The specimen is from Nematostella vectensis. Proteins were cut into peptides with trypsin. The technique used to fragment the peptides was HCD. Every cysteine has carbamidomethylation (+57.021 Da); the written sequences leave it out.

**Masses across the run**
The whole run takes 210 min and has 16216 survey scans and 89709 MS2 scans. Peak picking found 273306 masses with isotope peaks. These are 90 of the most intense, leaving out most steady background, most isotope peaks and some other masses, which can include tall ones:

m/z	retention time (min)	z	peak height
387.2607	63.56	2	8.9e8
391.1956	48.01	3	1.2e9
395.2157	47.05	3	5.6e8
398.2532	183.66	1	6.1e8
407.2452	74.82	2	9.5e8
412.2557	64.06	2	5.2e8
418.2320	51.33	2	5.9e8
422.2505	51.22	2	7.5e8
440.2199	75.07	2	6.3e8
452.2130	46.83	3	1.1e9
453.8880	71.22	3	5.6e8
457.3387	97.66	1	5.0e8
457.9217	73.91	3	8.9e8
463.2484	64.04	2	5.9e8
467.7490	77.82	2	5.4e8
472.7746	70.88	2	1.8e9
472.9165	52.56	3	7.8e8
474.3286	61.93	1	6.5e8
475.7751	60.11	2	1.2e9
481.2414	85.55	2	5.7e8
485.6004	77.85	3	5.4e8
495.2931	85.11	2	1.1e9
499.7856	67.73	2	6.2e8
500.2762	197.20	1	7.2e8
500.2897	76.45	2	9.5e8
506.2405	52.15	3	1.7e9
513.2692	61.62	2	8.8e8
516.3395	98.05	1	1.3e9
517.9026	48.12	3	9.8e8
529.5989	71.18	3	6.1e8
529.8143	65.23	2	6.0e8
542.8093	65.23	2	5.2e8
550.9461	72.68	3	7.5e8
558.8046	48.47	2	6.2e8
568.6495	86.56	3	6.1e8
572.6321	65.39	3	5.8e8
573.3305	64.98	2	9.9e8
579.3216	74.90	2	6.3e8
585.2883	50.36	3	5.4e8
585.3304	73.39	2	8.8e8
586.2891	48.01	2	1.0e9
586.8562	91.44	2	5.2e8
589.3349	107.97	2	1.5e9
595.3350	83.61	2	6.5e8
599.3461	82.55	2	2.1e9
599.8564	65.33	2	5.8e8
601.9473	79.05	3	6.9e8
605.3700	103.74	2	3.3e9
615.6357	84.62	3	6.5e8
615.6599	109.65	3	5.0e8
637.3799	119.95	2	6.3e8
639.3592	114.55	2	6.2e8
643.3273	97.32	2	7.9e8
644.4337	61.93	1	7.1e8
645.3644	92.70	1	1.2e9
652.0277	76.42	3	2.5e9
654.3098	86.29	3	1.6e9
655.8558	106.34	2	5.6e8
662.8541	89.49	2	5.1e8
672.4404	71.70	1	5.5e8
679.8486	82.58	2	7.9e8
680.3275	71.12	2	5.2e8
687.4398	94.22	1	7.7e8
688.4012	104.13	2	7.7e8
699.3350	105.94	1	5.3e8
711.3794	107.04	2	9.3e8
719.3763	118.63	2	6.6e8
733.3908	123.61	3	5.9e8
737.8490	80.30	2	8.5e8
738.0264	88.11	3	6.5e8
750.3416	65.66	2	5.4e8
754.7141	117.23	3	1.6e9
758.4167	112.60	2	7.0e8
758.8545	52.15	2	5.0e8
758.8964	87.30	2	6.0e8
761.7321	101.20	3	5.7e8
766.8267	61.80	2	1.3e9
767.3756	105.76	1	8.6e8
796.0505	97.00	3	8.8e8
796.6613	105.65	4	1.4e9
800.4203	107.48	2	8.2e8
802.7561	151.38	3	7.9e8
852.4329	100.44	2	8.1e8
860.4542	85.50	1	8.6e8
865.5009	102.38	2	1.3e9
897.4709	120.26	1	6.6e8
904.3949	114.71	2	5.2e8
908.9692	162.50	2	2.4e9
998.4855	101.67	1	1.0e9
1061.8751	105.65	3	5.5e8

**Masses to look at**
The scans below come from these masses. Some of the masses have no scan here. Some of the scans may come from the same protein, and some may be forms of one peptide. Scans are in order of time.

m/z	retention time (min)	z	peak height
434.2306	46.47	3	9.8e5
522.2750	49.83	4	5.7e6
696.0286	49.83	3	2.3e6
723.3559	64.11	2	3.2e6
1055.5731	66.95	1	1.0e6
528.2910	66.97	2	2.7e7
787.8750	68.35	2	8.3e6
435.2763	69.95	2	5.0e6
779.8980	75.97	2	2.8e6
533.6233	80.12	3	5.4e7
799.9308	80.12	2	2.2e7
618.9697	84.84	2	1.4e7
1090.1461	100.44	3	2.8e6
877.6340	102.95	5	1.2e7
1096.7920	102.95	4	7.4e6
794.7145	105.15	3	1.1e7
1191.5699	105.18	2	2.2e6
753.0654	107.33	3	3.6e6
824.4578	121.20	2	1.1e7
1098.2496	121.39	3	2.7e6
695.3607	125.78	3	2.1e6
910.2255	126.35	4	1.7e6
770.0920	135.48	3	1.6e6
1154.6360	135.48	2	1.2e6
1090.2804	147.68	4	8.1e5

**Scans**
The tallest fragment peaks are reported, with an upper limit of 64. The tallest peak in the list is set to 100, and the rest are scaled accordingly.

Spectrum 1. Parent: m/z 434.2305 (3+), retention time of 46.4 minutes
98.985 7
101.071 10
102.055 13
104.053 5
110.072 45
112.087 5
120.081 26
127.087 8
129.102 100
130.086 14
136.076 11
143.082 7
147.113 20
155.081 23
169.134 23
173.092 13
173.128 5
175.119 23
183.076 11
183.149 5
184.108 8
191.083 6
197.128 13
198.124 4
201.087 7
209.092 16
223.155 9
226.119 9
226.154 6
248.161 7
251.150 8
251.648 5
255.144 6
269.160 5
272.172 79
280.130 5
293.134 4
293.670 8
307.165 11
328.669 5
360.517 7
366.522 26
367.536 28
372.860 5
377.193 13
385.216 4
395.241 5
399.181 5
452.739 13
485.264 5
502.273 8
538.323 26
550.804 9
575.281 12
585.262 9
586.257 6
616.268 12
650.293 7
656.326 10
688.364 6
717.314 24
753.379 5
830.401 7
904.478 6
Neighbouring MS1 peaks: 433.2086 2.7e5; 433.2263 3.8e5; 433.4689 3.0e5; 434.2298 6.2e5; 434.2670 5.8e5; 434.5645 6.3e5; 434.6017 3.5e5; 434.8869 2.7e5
Peptide call: HIPHQLSSPER
Match probability: 75%
Marked peaks:
m/z 110.07: immonium H
m/z 175.12: y1
m/z 102.06: immonium E
m/z 575.28: y5
m/z 307.17: b5^2+
m/z 101.07: immonium Q
m/z 223.16: a2
m/z 251.15: b2
m/z 688.36: y6
m/z 112.09: immonium R-NH3
m/z 485.26: b4

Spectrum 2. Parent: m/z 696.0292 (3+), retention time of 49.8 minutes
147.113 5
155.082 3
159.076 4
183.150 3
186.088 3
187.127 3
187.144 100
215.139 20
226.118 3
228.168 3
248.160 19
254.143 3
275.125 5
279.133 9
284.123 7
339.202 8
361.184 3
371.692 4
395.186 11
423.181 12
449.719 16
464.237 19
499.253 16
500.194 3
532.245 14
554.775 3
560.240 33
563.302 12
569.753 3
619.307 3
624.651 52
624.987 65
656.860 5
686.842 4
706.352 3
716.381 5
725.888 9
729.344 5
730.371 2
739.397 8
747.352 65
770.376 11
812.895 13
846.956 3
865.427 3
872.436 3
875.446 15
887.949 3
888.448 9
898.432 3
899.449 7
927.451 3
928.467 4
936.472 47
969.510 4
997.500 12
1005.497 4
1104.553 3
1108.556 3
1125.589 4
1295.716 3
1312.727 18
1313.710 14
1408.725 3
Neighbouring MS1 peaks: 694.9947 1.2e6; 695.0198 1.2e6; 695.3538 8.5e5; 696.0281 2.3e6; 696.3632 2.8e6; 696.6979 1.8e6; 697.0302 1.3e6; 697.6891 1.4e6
Peptide call: TLPGMHHPIQVKPADSETK
Match probability: 90%
Marked peaks:
m/z 187.14: a2
m/z 747.35: y7
m/z 624.99: y17^3+ M+1
m/z 624.65: y17^3+
m/z 936.47: y17^2+
m/z 560.24: PGMHH internal
m/z 215.14: b2
m/z 248.16: y2
m/z 464.24: y4
m/z 875.45: y8
m/z 423.18: PGMH internal
m/z 339.20: PIQ internal
m/z 284.12: PAD internal
m/z 716.38: y13-H2O^2+
m/z 147.11: y1
m/z 656.86: y12^2+
m/z 275.13: HH internal
m/z 729.34: y7-H2O
m/z 887.95: y16^2+
m/z 619.31: b6-H2O
m/z 155.08: PG internal

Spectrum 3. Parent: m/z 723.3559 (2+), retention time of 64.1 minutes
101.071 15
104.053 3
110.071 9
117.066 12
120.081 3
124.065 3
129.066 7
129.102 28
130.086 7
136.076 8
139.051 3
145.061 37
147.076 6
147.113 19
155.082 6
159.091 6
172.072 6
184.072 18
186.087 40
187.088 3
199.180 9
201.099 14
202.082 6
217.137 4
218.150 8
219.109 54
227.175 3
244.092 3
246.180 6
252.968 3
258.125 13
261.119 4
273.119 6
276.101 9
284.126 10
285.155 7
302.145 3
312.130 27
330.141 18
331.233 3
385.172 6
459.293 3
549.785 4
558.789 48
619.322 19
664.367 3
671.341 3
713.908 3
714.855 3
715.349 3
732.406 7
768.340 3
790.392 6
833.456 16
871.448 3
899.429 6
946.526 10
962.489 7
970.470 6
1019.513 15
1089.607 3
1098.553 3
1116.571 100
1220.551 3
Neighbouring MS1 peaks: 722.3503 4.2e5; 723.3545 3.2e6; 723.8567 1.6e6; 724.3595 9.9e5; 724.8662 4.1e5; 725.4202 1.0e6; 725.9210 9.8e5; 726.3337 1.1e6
Peptide call: GSGQPGETICQLAK
Match probability: 99%
Marked peaks:
m/z 1116.57: y10
m/z 558.79: y10^2+
m/z 186.09: GQ internal
m/z 145.06: b2
m/z 129.10: y1-H2O
m/z 312.13: b4-H2O
m/z 147.11: y1
m/z 619.32: y5
m/z 184.07: b3-H2O
m/z 330.14: b4
m/z 833.46: y7
m/z 101.07: immonium Q
m/z 1019.51: y9
m/z 117.07: a2
m/z 284.13: PGE internal
m/z 218.15: y2
m/z 732.41: y6
m/z 130.09: y1-NH3
m/z 962.49: y8
m/z 155.08: PG internal
m/z 273.12: SGQ internal
m/z 385.17: PGET internal
m/z 202.08: b3
m/z 549.79: y10-H2O^2+
m/z 302.15: a4
m/z 459.29: y4
m/z 331.23: y3
m/z 1098.55: y10-H2O

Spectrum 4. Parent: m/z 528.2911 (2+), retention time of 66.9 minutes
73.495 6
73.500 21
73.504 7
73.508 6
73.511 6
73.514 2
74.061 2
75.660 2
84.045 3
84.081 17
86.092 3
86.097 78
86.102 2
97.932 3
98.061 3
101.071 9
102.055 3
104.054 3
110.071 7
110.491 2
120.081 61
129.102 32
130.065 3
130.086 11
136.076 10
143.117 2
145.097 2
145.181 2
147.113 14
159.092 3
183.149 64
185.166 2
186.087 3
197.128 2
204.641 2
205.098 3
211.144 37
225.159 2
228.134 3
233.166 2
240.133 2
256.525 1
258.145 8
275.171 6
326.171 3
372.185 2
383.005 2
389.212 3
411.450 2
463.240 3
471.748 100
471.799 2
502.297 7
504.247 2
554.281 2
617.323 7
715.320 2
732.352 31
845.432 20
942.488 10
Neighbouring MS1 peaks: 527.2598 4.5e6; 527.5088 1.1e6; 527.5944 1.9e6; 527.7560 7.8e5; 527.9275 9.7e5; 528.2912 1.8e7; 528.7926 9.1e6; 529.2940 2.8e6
Peptide call: LPLDDLNQK
Match probability: 99%
Marked peaks:
m/z 471.75: y8^2+
m/z 86.10: immonium L/I
m/z 183.15: a2
m/z 211.14: b2
m/z 129.10: y1-H2O
m/z 732.35: y6
m/z 845.43: y7
m/z 84.08: immonium K-NH3
m/z 147.11: y1
m/z 130.09: y1-NH3
m/z 942.49: y8
m/z 101.07: immonium Q
m/z 258.15: y2-NH3
m/z 617.32: y5
m/z 502.30: y4
m/z 275.17: y2
m/z 326.17: PLD internal
m/z 389.21: y3
m/z 228.13: LN internal
m/z 84.05: immonium Q-NH3
m/z 554.28: b5
m/z 372.19: y3-NH3
m/z 715.32: y6-NH3

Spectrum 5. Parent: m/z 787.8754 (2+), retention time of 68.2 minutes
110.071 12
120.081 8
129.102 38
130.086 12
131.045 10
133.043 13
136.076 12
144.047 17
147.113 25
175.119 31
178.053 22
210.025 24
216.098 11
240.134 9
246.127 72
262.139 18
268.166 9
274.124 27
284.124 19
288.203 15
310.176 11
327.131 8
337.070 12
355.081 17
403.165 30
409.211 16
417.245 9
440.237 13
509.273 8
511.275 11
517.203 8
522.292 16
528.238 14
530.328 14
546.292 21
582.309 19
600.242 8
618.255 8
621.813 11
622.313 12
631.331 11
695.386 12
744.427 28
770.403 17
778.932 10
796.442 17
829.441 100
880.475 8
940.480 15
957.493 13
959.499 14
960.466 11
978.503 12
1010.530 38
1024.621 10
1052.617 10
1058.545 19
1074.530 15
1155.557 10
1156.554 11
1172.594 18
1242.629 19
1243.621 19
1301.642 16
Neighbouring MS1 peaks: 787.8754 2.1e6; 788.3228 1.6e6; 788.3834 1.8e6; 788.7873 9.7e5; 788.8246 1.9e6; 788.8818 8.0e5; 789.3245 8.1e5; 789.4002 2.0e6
Peptide call: CLENTQPSDIEIR
Match probability: 99%
Marked peaks:
m/z 829.44: y7
m/z 246.13: a2
m/z 175.12: y1
m/z 403.17: b3
m/z 274.12: b2
m/z 1058.55: y9
m/z 1172.59: y10
m/z 1301.64: y11
m/z 940.48: y8-NH3
m/z 288.20: y2
m/z 530.33: y4
m/z 133.04: a1
m/z 957.49: y8
m/z 1156.55: y10-NH3 M+1
m/z 1155.56: y10-NH3
m/z 417.25: y3
m/z 517.20: b4
m/z 618.26: b5
m/z 600.24: b5-H2O

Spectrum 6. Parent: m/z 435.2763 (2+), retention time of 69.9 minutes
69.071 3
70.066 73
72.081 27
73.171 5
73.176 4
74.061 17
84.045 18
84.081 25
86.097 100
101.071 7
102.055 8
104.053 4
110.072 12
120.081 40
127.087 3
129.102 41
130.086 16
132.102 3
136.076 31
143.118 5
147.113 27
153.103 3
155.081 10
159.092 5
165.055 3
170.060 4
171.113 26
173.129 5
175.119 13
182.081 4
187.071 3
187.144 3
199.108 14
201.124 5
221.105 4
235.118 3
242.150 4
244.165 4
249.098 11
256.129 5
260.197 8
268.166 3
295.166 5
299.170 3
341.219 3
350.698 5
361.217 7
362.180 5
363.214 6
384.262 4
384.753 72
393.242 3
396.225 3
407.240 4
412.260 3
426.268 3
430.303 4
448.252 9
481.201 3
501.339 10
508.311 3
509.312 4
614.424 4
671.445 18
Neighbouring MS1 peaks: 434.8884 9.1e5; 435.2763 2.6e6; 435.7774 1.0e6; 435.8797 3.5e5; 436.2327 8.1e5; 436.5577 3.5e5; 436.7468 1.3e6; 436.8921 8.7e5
Peptide call: TPGIAGIIK
Match probability: 99%
Marked peaks:
m/z 86.10: immonium L/I
m/z 70.07: immonium P
m/z 384.75: y8^2+
m/z 129.10: y1-H2O
m/z 147.11: y1
m/z 171.11: a2
m/z 84.08: immonium K-NH3
m/z 671.45: y7
m/z 74.06: a1
m/z 130.09: y1-NH3
m/z 199.11: b2
m/z 501.34: y5
m/z 155.08: PG internal
m/z 260.20: y2
m/z 256.13: b3
m/z 242.15: GIA internal
m/z 614.42: y6
m/z 430.30: y4
m/z 509.31: PGIAGI internal
m/z 268.17: PGI internal
m/z 299.17: GIAG internal
m/z 426.27: precursor-H2O^2+
m/z 127.09: PG-CO internal
m/z 396.23: PGIAG internal

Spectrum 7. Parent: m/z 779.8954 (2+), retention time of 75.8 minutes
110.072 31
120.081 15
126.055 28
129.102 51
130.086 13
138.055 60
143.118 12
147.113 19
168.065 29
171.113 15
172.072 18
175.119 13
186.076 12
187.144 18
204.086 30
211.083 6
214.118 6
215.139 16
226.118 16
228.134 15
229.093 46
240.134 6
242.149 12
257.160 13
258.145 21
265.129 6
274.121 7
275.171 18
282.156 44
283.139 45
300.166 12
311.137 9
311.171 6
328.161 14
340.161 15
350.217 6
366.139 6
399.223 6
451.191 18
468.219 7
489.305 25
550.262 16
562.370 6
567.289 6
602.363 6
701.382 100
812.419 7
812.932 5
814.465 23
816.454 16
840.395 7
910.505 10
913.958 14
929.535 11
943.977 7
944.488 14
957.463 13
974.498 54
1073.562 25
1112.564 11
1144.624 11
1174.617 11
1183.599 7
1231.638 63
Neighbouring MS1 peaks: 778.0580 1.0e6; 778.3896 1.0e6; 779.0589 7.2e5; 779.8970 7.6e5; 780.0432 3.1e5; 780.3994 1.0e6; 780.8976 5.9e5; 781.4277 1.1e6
Peptide call: GNGVGTVCLPDTIQK
Match probability: 99%
Marked peaks:
m/z 701.38: y6
m/z 1231.64: y11
m/z 974.50: y8
m/z 129.10: y1-H2O
m/z 229.09: b3
m/z 489.31: y4
m/z 1073.56: y9
m/z 814.47: y7
m/z 258.15: y2-NH3
m/z 147.11: y1
m/z 187.14: TI-CO internal
m/z 275.17: y2
m/z 172.07: b2
m/z 215.14: TI internal
m/z 328.16: b4
m/z 130.09: y1-NH3
m/z 257.16: y2-H2O
m/z 957.46: y8-NH3
m/z 300.17: a4
m/z 242.15: IQ internal
m/z 1174.62: y10
m/z 311.14: b4-NH3
m/z 840.40: b9-H2O
m/z 274.12: CL internal
m/z 468.22: b6-H2O
m/z 214.12: GVG internal
m/z 399.22: y7-NH3^2+
m/z 211.08: b3-H2O
m/z 567.29: b7-H2O

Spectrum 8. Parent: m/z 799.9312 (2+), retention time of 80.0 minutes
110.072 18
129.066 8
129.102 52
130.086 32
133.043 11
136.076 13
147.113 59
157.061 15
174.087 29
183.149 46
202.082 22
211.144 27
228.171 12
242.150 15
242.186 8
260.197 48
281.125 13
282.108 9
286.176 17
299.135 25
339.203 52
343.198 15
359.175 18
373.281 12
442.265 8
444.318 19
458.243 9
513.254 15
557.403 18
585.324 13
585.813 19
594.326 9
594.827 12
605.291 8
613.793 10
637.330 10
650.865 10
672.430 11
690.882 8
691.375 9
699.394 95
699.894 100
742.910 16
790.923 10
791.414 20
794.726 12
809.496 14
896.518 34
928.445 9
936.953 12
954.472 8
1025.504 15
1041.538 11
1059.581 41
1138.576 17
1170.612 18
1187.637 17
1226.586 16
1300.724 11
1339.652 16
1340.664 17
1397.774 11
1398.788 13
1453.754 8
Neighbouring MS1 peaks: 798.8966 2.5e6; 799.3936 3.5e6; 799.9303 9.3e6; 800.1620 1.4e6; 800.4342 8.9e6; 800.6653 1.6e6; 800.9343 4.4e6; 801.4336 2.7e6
Peptide call: NSPLQYSHDIALIK
Match probability: 99%
Marked peaks:
m/z 699.89: y12^2+ M+1
m/z 699.39: y12^2+
m/z 147.11: y1
m/z 339.20: PLQ internal
m/z 129.10: y1-H2O
m/z 260.20: y2
m/z 183.15: PL-CO internal
m/z 1059.58: y9
m/z 896.52: y8
m/z 130.09: y1-NH3
m/z 174.09: a2
m/z 211.14: PL internal
m/z 299.14: b3
m/z 202.08: b2
m/z 791.41: precursor-NH3^2+
m/z 444.32: y4
m/z 585.81: y10-NH3^2+
m/z 557.40: y5
m/z 110.07: immonium H
m/z 1170.61: y10-NH3
m/z 1187.64: y10
m/z 1340.66: b12 M+1
m/z 1226.59: b11
m/z 742.91: y13^2+
m/z 1339.65: b12
m/z 242.15: LQ internal
m/z 809.50: y7
m/z 136.08: immonium Y
m/z 281.13: b3-H2O
m/z 585.32: y10-H2O^2+
m/z 1398.79: y12 M+1
m/z 373.28: y3
m/z 594.83: y10^2+ M+1
m/z 1300.72: y11
m/z 1397.77: y12
m/z 672.43: y6
m/z 650.87: y11^2+
m/z 790.92: precursor-H2O^2+
m/z 613.79: b11^2+
m/z 282.11: b3-NH3
m/z 594.33: y10^2+
m/z 690.88: y12-NH3^2+
m/z 242.19: y2-H2O

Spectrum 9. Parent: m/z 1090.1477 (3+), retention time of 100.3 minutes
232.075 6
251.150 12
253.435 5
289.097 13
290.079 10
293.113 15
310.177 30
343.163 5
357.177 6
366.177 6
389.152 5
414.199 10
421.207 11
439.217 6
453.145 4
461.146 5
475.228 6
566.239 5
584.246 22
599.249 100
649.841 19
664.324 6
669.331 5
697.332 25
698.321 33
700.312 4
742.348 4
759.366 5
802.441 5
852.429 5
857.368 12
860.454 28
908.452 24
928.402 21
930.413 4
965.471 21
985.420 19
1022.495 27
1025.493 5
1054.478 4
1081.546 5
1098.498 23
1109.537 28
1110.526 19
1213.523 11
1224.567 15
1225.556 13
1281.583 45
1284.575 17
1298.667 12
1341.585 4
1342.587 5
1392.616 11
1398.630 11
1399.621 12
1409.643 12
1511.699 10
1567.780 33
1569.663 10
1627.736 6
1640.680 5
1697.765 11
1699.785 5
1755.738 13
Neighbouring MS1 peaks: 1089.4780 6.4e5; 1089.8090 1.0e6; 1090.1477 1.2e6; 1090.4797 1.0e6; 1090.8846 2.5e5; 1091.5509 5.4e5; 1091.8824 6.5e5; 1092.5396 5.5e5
Peptide call: IHDSMLCAGLDAGGIDACQGDSGGPLVCEYK with an M+2 precursor
Match probability: 99%
Marked peaks:
m/z 599.25: y4
m/z 1281.58: y12
m/z 698.32: y5
m/z 310.18: y2
m/z 1109.54: y10
m/z 1022.50: y9
m/z 697.33: b6
m/z 908.45: y7
m/z 1098.50: b10
m/z 584.25: b5
m/z 965.47: y8
m/z 928.40: b8
m/z 985.42: b9
m/z 1284.58: b12
m/z 293.11: EY internal
m/z 1224.57: y11
m/z 1755.74: y16
m/z 289.10: CQ internal
m/z 1399.62: b14 M+1
m/z 251.15: b2
m/z 1409.64: y13
m/z 857.37: b7
m/z 1398.63: b14
m/z 421.21: y3-H2O
m/z 1697.77: b17
m/z 1213.52: b11
m/z 1392.62: y13-NH3
m/z 290.08: CE internal
m/z 1569.66: y14
m/z 1511.70: b15
m/z 232.08: CA internal
m/z 366.18: b3
m/z 357.18: AGLD internal
m/z 439.22: y3
m/z 1342.59: b13 M+1
m/z 343.16: GGID internal
m/z 1640.68: y15
m/z 461.15: CQGD internal
m/z 566.24: b5-H2O
m/z 389.15: VCE internal
m/z 453.15: CEY internal
m/z 1341.59: b13

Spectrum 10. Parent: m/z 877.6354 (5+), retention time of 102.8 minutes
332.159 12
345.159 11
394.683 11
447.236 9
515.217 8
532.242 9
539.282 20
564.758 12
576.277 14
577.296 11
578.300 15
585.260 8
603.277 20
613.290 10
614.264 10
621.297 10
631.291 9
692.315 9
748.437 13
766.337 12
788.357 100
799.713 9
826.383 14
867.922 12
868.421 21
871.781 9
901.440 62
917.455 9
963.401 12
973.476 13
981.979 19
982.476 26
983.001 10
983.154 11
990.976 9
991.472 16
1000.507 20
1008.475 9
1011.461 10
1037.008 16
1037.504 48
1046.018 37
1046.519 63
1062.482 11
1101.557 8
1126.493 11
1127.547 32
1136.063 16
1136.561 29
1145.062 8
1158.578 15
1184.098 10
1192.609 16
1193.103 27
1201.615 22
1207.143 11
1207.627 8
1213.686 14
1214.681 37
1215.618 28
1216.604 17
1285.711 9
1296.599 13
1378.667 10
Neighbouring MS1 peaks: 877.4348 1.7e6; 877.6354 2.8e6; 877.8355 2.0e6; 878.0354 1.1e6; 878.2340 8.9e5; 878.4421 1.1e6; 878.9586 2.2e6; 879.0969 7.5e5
Peptide call: QHVHEPGDEVLIIHTQEQPTIPSSPYAYGGTVLPDEWNK with an M+2 precursor
Match probability: 90%
Marked peaks:
m/z 788.36: y6
m/z 1046.52: b18^2+ M+1
m/z 901.44: y7
m/z 1037.50: b18-NH3^2+
m/z 1046.02: b18^2+
m/z 1136.56: b20-NH3^2+
m/z 1215.62: y11
m/z 1193.10: b21-NH3^2+
m/z 982.48: b17^2+ M+1
m/z 1201.62: b21^2+
m/z 1000.51: y8
m/z 603.28: PSSPYA internal
m/z 981.98: b17^2+
m/z 1192.61: b21-H2O^2+
m/z 1136.06: b20-H2O^2+
m/z 1037.01: b18-H2O^2+
m/z 991.47: y18^2+ M+1
m/z 1158.58: y10
m/z 576.28: y4
m/z 973.48: b17-NH3^2+
m/z 332.16: PYA internal
m/z 564.76: b10^2+
m/z 394.68: y6^2+
m/z 621.30: b11^2+
m/z 613.29: b5-H2O
m/z 614.26: b5-NH3
m/z 1378.67: y12
m/z 532.24: PSSPY internal
m/z 990.98: y18^2+
m/z 631.29: b5
m/z 447.24: y3
m/z 917.46: b16^2+
m/z 1101.56: y9
m/z 515.22: b9^2+
m/z 1145.06: b20^2+

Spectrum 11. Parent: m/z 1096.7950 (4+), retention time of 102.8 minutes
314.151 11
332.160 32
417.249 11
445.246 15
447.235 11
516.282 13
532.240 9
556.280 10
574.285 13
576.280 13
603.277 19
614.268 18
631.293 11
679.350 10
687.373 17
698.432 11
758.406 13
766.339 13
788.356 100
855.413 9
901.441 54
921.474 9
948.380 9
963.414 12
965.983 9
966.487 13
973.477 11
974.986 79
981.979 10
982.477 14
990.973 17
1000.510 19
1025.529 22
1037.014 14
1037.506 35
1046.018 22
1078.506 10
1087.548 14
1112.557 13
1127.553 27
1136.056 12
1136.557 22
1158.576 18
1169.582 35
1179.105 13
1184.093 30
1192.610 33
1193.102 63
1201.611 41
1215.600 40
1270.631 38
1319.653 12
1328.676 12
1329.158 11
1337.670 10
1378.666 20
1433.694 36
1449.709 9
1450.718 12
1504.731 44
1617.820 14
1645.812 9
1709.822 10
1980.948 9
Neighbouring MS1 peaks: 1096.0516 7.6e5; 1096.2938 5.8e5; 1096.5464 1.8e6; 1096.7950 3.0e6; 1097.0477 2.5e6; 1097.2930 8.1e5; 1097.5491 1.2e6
Peptide call: QHVHEPGDEVLIIHTQEQPTIPSSPYAYGGTVLPDEWNK with an M+2 precursor
Match probability: 90%
Marked peaks:
m/z 788.36: y6
m/z 1193.10: b21-NH3^2+
m/z 901.44: y7
m/z 1201.61: b21^2+
m/z 1215.60: y11
m/z 1037.51: b18-NH3^2+
m/z 1192.61: b21-H2O^2+
m/z 332.16: PYA internal
m/z 1136.56: b20-NH3^2+
m/z 1046.02: b18^2+
m/z 1378.67: y12
m/z 1000.51: y8
m/z 603.28: PSSPYA internal
m/z 614.27: b5-NH3
m/z 1158.58: y10
m/z 990.97: y18^2+
m/z 1037.01: b18-H2O^2+
m/z 982.48: b17^2+ M+1
m/z 576.28: y4
m/z 1136.06: b20-H2O^2+
m/z 1450.72: b13-NH3
m/z 631.29: b5
m/z 447.24: y3
m/z 973.48: b17-NH3^2+
m/z 1709.82: y15
m/z 981.98: b17^2+
m/z 855.41: y15^2+
m/z 532.24: PSSPY internal
m/z 1980.95: y18
m/z 1449.71: y13

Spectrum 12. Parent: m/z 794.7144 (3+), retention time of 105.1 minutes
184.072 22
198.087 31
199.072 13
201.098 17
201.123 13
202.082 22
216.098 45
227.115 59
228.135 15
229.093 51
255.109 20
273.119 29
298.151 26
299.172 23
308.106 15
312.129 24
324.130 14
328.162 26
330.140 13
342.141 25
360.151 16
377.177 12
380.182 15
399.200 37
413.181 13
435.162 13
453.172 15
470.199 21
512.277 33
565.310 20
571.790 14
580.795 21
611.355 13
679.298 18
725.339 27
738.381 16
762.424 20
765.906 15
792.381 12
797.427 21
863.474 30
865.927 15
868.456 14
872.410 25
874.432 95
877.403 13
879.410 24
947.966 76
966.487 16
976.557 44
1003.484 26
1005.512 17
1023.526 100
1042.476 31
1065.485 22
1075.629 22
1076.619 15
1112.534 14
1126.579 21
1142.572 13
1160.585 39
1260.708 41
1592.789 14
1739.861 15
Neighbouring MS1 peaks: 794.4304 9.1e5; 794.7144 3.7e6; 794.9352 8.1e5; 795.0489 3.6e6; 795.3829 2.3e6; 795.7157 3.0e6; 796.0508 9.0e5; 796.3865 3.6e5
Peptide call: SAGGSQFCGGSLIHPEWVLTAAH
Match probability: 99%
Marked peaks:
m/z 1023.53: y9
m/z 874.43: y16^2+
m/z 947.97: y17^2+
m/z 227.12: y2
m/z 216.10: b3
m/z 1160.59: y10
m/z 399.20: y4
m/z 512.28: y5
m/z 198.09: b3-H2O
m/z 273.12: b4
m/z 298.15: y3
m/z 1003.48: y18-NH3^2+
m/z 342.14: b5-H2O
m/z 184.07: GGS-H2O internal
m/z 202.08: GGS internal
m/z 797.43: y7
m/z 580.80: y10^2+
m/z 470.20: b6-H2O
m/z 255.11: b4-H2O
m/z 1005.51: y9-H2O
m/z 360.15: b5
m/z 765.91: y14^2+
m/z 308.11: FC internal
m/z 571.79: y10-H2O^2+
m/z 1112.53: y21^2+
m/z 1142.57: y10-H2O
m/z 330.14: GGSQ internal
m/z 413.18: PEW internal
m/z 611.36: y6
m/z 201.12: SL internal

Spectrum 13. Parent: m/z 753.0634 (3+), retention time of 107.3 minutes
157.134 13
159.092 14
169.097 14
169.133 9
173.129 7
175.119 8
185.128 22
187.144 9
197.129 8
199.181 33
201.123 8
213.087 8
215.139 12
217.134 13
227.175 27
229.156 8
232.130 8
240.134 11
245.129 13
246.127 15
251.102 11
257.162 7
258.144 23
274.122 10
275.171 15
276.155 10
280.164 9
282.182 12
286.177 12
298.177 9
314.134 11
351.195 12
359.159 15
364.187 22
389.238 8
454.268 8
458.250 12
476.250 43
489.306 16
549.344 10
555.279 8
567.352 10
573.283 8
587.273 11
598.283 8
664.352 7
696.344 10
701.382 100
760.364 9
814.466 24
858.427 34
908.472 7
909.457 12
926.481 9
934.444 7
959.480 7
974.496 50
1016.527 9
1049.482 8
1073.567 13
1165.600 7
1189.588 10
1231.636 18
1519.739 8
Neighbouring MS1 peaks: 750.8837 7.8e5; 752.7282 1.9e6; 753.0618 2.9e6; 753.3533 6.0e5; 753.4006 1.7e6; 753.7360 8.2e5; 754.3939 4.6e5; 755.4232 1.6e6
Peptide call: LATPAIMGNGVGTVCLPDTIQK with an M+1 precursor
Match probability: 99%
Marked peaks:
m/z 701.38: y6
m/z 974.50: y8
m/z 814.47: y7
m/z 258.14: y2-NH3
m/z 185.13: b2
m/z 1231.64: y11
m/z 489.31: y4
m/z 246.13: CL-CO internal
m/z 275.17: y2
m/z 169.10: PA internal
m/z 1073.57: y9
m/z 157.13: a2
m/z 909.46: b10-NH3
m/z 351.20: y6^2+
m/z 215.14: TI internal
m/z 282.18: PAI internal
m/z 286.18: b3
m/z 314.13: PDT internal
m/z 549.34: b6-H2O
m/z 274.12: CL internal
m/z 567.35: b6
m/z 926.48: b10
m/z 187.14: TI-CO internal
m/z 213.09: PD internal
m/z 201.12: TV internal
m/z 197.13: TI-H2O internal
m/z 454.27: b5
m/z 555.28: PDTIQ internal
m/z 1165.60: b13-H2O
m/z 173.13: TV-CO internal
m/z 257.16: y2-H2O
m/z 908.47: b10-H2O

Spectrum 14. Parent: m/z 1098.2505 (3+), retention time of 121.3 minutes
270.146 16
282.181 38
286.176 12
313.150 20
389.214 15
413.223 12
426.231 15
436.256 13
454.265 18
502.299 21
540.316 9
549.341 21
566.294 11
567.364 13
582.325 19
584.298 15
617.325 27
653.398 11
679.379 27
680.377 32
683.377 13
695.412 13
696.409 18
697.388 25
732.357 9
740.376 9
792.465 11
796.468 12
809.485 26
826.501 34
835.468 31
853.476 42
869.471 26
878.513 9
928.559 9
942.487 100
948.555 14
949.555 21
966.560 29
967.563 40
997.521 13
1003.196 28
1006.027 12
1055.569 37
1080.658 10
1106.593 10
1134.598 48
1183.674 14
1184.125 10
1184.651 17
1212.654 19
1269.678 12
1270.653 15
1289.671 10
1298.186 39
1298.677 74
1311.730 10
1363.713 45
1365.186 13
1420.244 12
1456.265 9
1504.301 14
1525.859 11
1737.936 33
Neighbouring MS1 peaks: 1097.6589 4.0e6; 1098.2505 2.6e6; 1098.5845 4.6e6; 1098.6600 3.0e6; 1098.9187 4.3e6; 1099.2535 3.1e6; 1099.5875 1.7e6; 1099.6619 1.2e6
Compared with scan 4, the neutral mass is about 2237.16 Da heavier. Shared peaks include scan 4's y3, y4, y5, y6 and y8.
Peptide call: LATPAIMGNGVGTVCLPDTIQKLPLDDLNQK
Match probability: 99%
Marked peaks:
m/z 942.49: y8
m/z 1298.68: y24^2+ M+1
m/z 1134.60: y20^2+
m/z 1363.71: y25^2+
m/z 1298.19: y24^2+
m/z 282.18: PAI internal
m/z 1055.57: y9
m/z 1737.94: y15
m/z 680.38: b7-H2O
m/z 1003.20: y28^3+
m/z 617.33: y5
m/z 869.47: b9
m/z 549.34: b6-H2O
m/z 502.30: y4
m/z 1212.65: y22^2+
m/z 454.27: b5
m/z 270.15: ATP internal
m/z 389.21: y3
m/z 1504.30: y28^2+
m/z 1183.67: y10
m/z 997.52: y17-NH3^2+
m/z 436.26: b5-H2O
m/z 683.38: PDTIQK internal
m/z 1420.24: y26^2+
m/z 286.18: b3
m/z 1006.03: y17^2+
m/z 413.22: PAIM internal
m/z 1269.68: y23^2+
m/z 1525.86: y13
m/z 1311.73: y11
m/z 1289.67: y24-NH3^2+
m/z 1184.13: y21^2+
m/z 732.36: y6

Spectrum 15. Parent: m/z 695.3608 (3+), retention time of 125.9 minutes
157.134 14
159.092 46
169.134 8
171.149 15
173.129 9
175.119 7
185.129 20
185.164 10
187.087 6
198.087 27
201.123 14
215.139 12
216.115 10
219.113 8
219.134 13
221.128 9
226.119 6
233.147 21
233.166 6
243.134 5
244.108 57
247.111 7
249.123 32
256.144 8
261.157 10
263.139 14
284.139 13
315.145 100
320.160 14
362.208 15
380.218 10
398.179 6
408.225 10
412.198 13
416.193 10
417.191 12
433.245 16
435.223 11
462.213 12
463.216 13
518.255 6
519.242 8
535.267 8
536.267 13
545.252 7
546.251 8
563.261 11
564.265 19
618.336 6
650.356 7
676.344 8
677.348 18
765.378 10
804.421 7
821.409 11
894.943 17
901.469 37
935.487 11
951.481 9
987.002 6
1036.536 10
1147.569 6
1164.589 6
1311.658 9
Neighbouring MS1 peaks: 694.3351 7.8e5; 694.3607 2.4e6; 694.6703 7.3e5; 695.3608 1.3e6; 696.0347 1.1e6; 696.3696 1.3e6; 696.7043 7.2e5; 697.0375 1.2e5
Peptide call: IVGGTEAPVNGWPWQAMLR with an M+2 precursor
Match probability: 55%
Marked peaks:
m/z 159.09: immonium W
m/z 901.47: y7
m/z 185.16: a2
m/z 804.42: y6
m/z 175.12: y1
m/z 618.34: y5
m/z 1164.59: b12-NH3

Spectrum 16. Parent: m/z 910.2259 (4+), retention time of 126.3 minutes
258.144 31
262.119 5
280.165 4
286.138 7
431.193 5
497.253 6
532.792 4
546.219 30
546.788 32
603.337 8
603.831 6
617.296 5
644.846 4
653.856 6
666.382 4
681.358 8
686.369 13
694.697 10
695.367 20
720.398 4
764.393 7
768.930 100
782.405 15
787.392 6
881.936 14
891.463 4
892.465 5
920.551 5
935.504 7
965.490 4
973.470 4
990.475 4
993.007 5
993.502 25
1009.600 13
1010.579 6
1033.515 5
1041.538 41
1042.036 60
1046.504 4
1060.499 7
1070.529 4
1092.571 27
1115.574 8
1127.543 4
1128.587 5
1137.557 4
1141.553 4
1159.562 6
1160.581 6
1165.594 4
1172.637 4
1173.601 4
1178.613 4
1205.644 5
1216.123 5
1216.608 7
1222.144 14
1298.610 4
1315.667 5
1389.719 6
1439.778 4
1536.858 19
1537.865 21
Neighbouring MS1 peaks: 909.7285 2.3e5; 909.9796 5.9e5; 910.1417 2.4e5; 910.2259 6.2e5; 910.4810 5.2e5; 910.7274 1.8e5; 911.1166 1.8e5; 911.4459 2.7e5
Peptide call: APGGPTSLTPNVLTTFPGFEDPPGLHDKVEYLLR with an M+2 precursor
Match probability: 90%
Marked peaks:
m/z 768.93: y13^2+
m/z 1042.04: y18^2+ M+1
m/z 1041.54: y18^2+
m/z 546.22: PGFED internal
m/z 1092.57: b12
m/z 993.50: b11
m/z 1537.87: y13 M+1
m/z 1536.86: y13
m/z 782.41: b9
m/z 694.70: y18^3+
m/z 681.36: b8
m/z 286.14: PTS internal
m/z 764.39: b9-H2O
m/z 1389.72: b15-H2O
m/z 1216.12: y21^2+
m/z 920.55: y7
m/z 431.19: PGFE internal
m/z 1205.64: b13
m/z 993.01: y17^2+
m/z 720.40: y12^2+
m/z 1165.59: y20^2+
m/z 1172.64: y9
m/z 1439.78: y12

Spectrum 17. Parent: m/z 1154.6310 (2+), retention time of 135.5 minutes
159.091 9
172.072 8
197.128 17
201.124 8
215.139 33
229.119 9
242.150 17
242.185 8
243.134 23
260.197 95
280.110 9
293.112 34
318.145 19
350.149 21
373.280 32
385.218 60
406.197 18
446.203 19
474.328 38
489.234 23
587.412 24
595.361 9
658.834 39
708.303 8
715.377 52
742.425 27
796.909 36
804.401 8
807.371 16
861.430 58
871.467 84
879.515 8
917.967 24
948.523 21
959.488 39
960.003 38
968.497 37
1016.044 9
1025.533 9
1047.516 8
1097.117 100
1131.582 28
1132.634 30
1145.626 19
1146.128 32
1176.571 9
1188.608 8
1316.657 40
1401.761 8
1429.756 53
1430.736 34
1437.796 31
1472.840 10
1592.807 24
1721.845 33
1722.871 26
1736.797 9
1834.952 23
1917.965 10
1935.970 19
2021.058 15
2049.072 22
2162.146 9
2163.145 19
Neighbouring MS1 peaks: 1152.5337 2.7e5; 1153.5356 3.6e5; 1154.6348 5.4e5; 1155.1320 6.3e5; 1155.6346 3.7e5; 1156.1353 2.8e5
Peptide call: DLRPIFEPYGQIYELTILK
Match probability: 99%
Marked peaks:
m/z 1097.12: y18^2+
m/z 260.20: y2
m/z 871.47: b7
m/z 385.22: b3
m/z 861.43: b14^2+
m/z 1429.76: b12
m/z 715.38: b12^2+
m/z 1316.66: b11
m/z 658.83: b11^2+
m/z 959.49: b16-H2O^2+
m/z 474.33: y4
m/z 968.50: b16^2+
m/z 796.91: b13^2+
m/z 293.11: YE internal
m/z 1721.85: b14
m/z 215.14: LT internal
m/z 1146.13: precursor-NH3^2+
m/z 373.28: y3
m/z 1437.80: y12
m/z 1131.58: b9
m/z 742.43: b6
m/z 587.41: y5
m/z 917.97: b15^2+
m/z 1592.81: b13
m/z 1834.95: b15
m/z 243.13: EL internal
m/z 2049.07: b17
m/z 446.20: PYGQ internal
m/z 1145.63: precursor-H2O^2+
m/z 318.15: PYG internal
m/z 1935.97: b16
m/z 2163.15: b18 M+1
m/z 406.20: IYE internal
m/z 197.13: LT-H2O internal
m/z 242.15: QI internal
m/z 1917.97: b16-H2O
m/z 2162.15: b18
m/z 595.36: b5
m/z 229.12: b2
m/z 879.52: y7
m/z 242.19: y2-H2O
m/z 1188.61: b10
m/z 201.12: a2

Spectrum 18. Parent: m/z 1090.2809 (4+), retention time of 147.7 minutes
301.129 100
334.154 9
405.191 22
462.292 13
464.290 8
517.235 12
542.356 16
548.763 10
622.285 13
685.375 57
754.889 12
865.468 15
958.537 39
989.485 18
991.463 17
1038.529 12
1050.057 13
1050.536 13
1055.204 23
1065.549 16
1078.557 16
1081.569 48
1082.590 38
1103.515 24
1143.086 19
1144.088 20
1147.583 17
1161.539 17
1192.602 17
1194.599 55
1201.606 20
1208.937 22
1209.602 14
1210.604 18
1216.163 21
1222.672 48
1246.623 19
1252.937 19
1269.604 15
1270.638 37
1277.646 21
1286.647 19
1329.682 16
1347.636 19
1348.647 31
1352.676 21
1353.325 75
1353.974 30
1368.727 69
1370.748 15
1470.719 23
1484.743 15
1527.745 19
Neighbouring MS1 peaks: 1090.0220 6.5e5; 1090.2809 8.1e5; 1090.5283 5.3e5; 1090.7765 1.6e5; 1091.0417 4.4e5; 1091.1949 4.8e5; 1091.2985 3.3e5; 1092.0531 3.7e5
Peptide call: NWSNTEGQLSWISMALHNPDVLCFADFPSHQVSVDILK with an M+2 precursor
Match probability: 55%
Marked peaks:
m/z 301.13: b2
m/z 685.38: y12^2+
m/z 1222.67: y11
m/z 1470.72: y26^2+
m/z 1208.94: y32^3+
m/z 1352.68: y36^3+
m/z 1144.09: y20^2+
m/z 1192.60: y21-NH3^2+
m/z 1269.60: y22^2+

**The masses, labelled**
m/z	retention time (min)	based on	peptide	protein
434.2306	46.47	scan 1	HIPHQLSSPER (uncertain)	CCR4-NOT transcription complex subunit 1 (A7RRG5), if the peptide is right
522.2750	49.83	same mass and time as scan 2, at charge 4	TLPGMHHPIQVKPADSETK	RRM domain-containing protein (A7T0E1)
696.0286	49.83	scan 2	TLPGMHHPIQVKPADSETK	RRM domain-containing protein (A7T0E1)
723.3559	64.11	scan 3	GSGQPGETICQLAK	UspA domain-containing protein (A7RUS8)
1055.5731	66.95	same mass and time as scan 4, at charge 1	LPLDDLNQK	Peptidase S1 domain-containing protein (A7RGS8)
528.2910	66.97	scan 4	LPLDDLNQK	Peptidase S1 domain-containing protein (A7RGS8)
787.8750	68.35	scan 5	CLENTQPSDIEIR	Peptidase S1 domain-containing protein (A7RGS8)
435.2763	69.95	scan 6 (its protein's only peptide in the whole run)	TPGIAGIIK	Thymocyte nuclear protein 1 (A7RXH3) (rests on one peptide)
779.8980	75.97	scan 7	GNGVGTVCLPDTIQK	Peptidase S1 domain-containing protein (A7RGS8)
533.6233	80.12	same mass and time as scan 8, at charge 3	NSPLQYSHDIALIK	Peptidase S1 domain-containing protein (A7RGS8)
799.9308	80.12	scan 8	NSPLQYSHDIALIK	Peptidase S1 domain-containing protein (A7RGS8)
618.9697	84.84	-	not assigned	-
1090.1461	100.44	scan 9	IHDSMLCAGLDAGGIDACQGDSGGPLVCEYK with an M+2 precursor	Peptidase S1 domain-containing protein (A7RGS8)
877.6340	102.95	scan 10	QHVHEPGDEVLIIHTQEQPTIPSSPYAYGGTVLPDEWNK with an M+2 precursor	UspA domain-containing protein (A7RUS8)
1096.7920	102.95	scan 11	QHVHEPGDEVLIIHTQEQPTIPSSPYAYGGTVLPDEWNK with an M+2 precursor	UspA domain-containing protein (A7RUS8)
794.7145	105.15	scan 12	SAGGSQFCGGSLIHPEWVLTAAH	Peptidase S1 domain-containing protein (A7RGS8)
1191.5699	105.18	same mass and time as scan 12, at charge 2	SAGGSQFCGGSLIHPEWVLTAAH	Peptidase S1 domain-containing protein (A7RGS8)
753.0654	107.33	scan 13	LATPAIMGNGVGTVCLPDTIQK with an M+1 precursor	Peptidase S1 domain-containing protein (A7RGS8)
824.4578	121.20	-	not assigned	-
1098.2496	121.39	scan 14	LATPAIMGNGVGTVCLPDTIQKLPLDDLNQK	Peptidase S1 domain-containing protein (A7RGS8)
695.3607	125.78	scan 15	IVGGTEAPVNGWPWQAMLR with an M+2 precursor (uncertain)	Peptidase S1 domain-containing protein (A7RGS8), if the peptide is right
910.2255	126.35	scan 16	APGGPTSLTPNVLTTFPGFEDPPGLHDKVEYLLR with an M+2 precursor	CCR4-NOT transcription complex subunit 1 (A7RRG5)
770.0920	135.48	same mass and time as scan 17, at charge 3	DLRPIFEPYGQIYELTILK	RRM domain-containing protein (A7T0E1)
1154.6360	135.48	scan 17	DLRPIFEPYGQIYELTILK	RRM domain-containing protein (A7T0E1)
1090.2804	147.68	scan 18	NWSNTEGQLSWISMALHNPDVLCFADFPSHQVSVDILK with an M+2 precursor (uncertain)	CCR4-NOT transcription complex subunit 1 (A7RRG5), if the peptide is right

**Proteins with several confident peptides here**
- Scans 2 and 17: 2 peptides of RRM domain-containing protein (NEMVEDRAFT_v1g140278, A7T0E1). These scans cover residues 35-53 and 86-104 of its 455 residues.
- Scans 3, 10 and 11: 2 peptides of UspA domain-containing protein (NEMVEDRAFT_v1g236658, A7RUS8). These scans cover residues 28-66 and 98-111 of its 160 residues.
- Scans 4, 5, 7, 8, 9, 12, 13 and 14: 8 peptides of Peptidase S1 domain-containing protein (NEMVEDRAFT_v1g227960, A7RGS8). These scans cover residues 51-86, 116-160 and 200-230 of its 271 residues. Scan 15 may belong here too.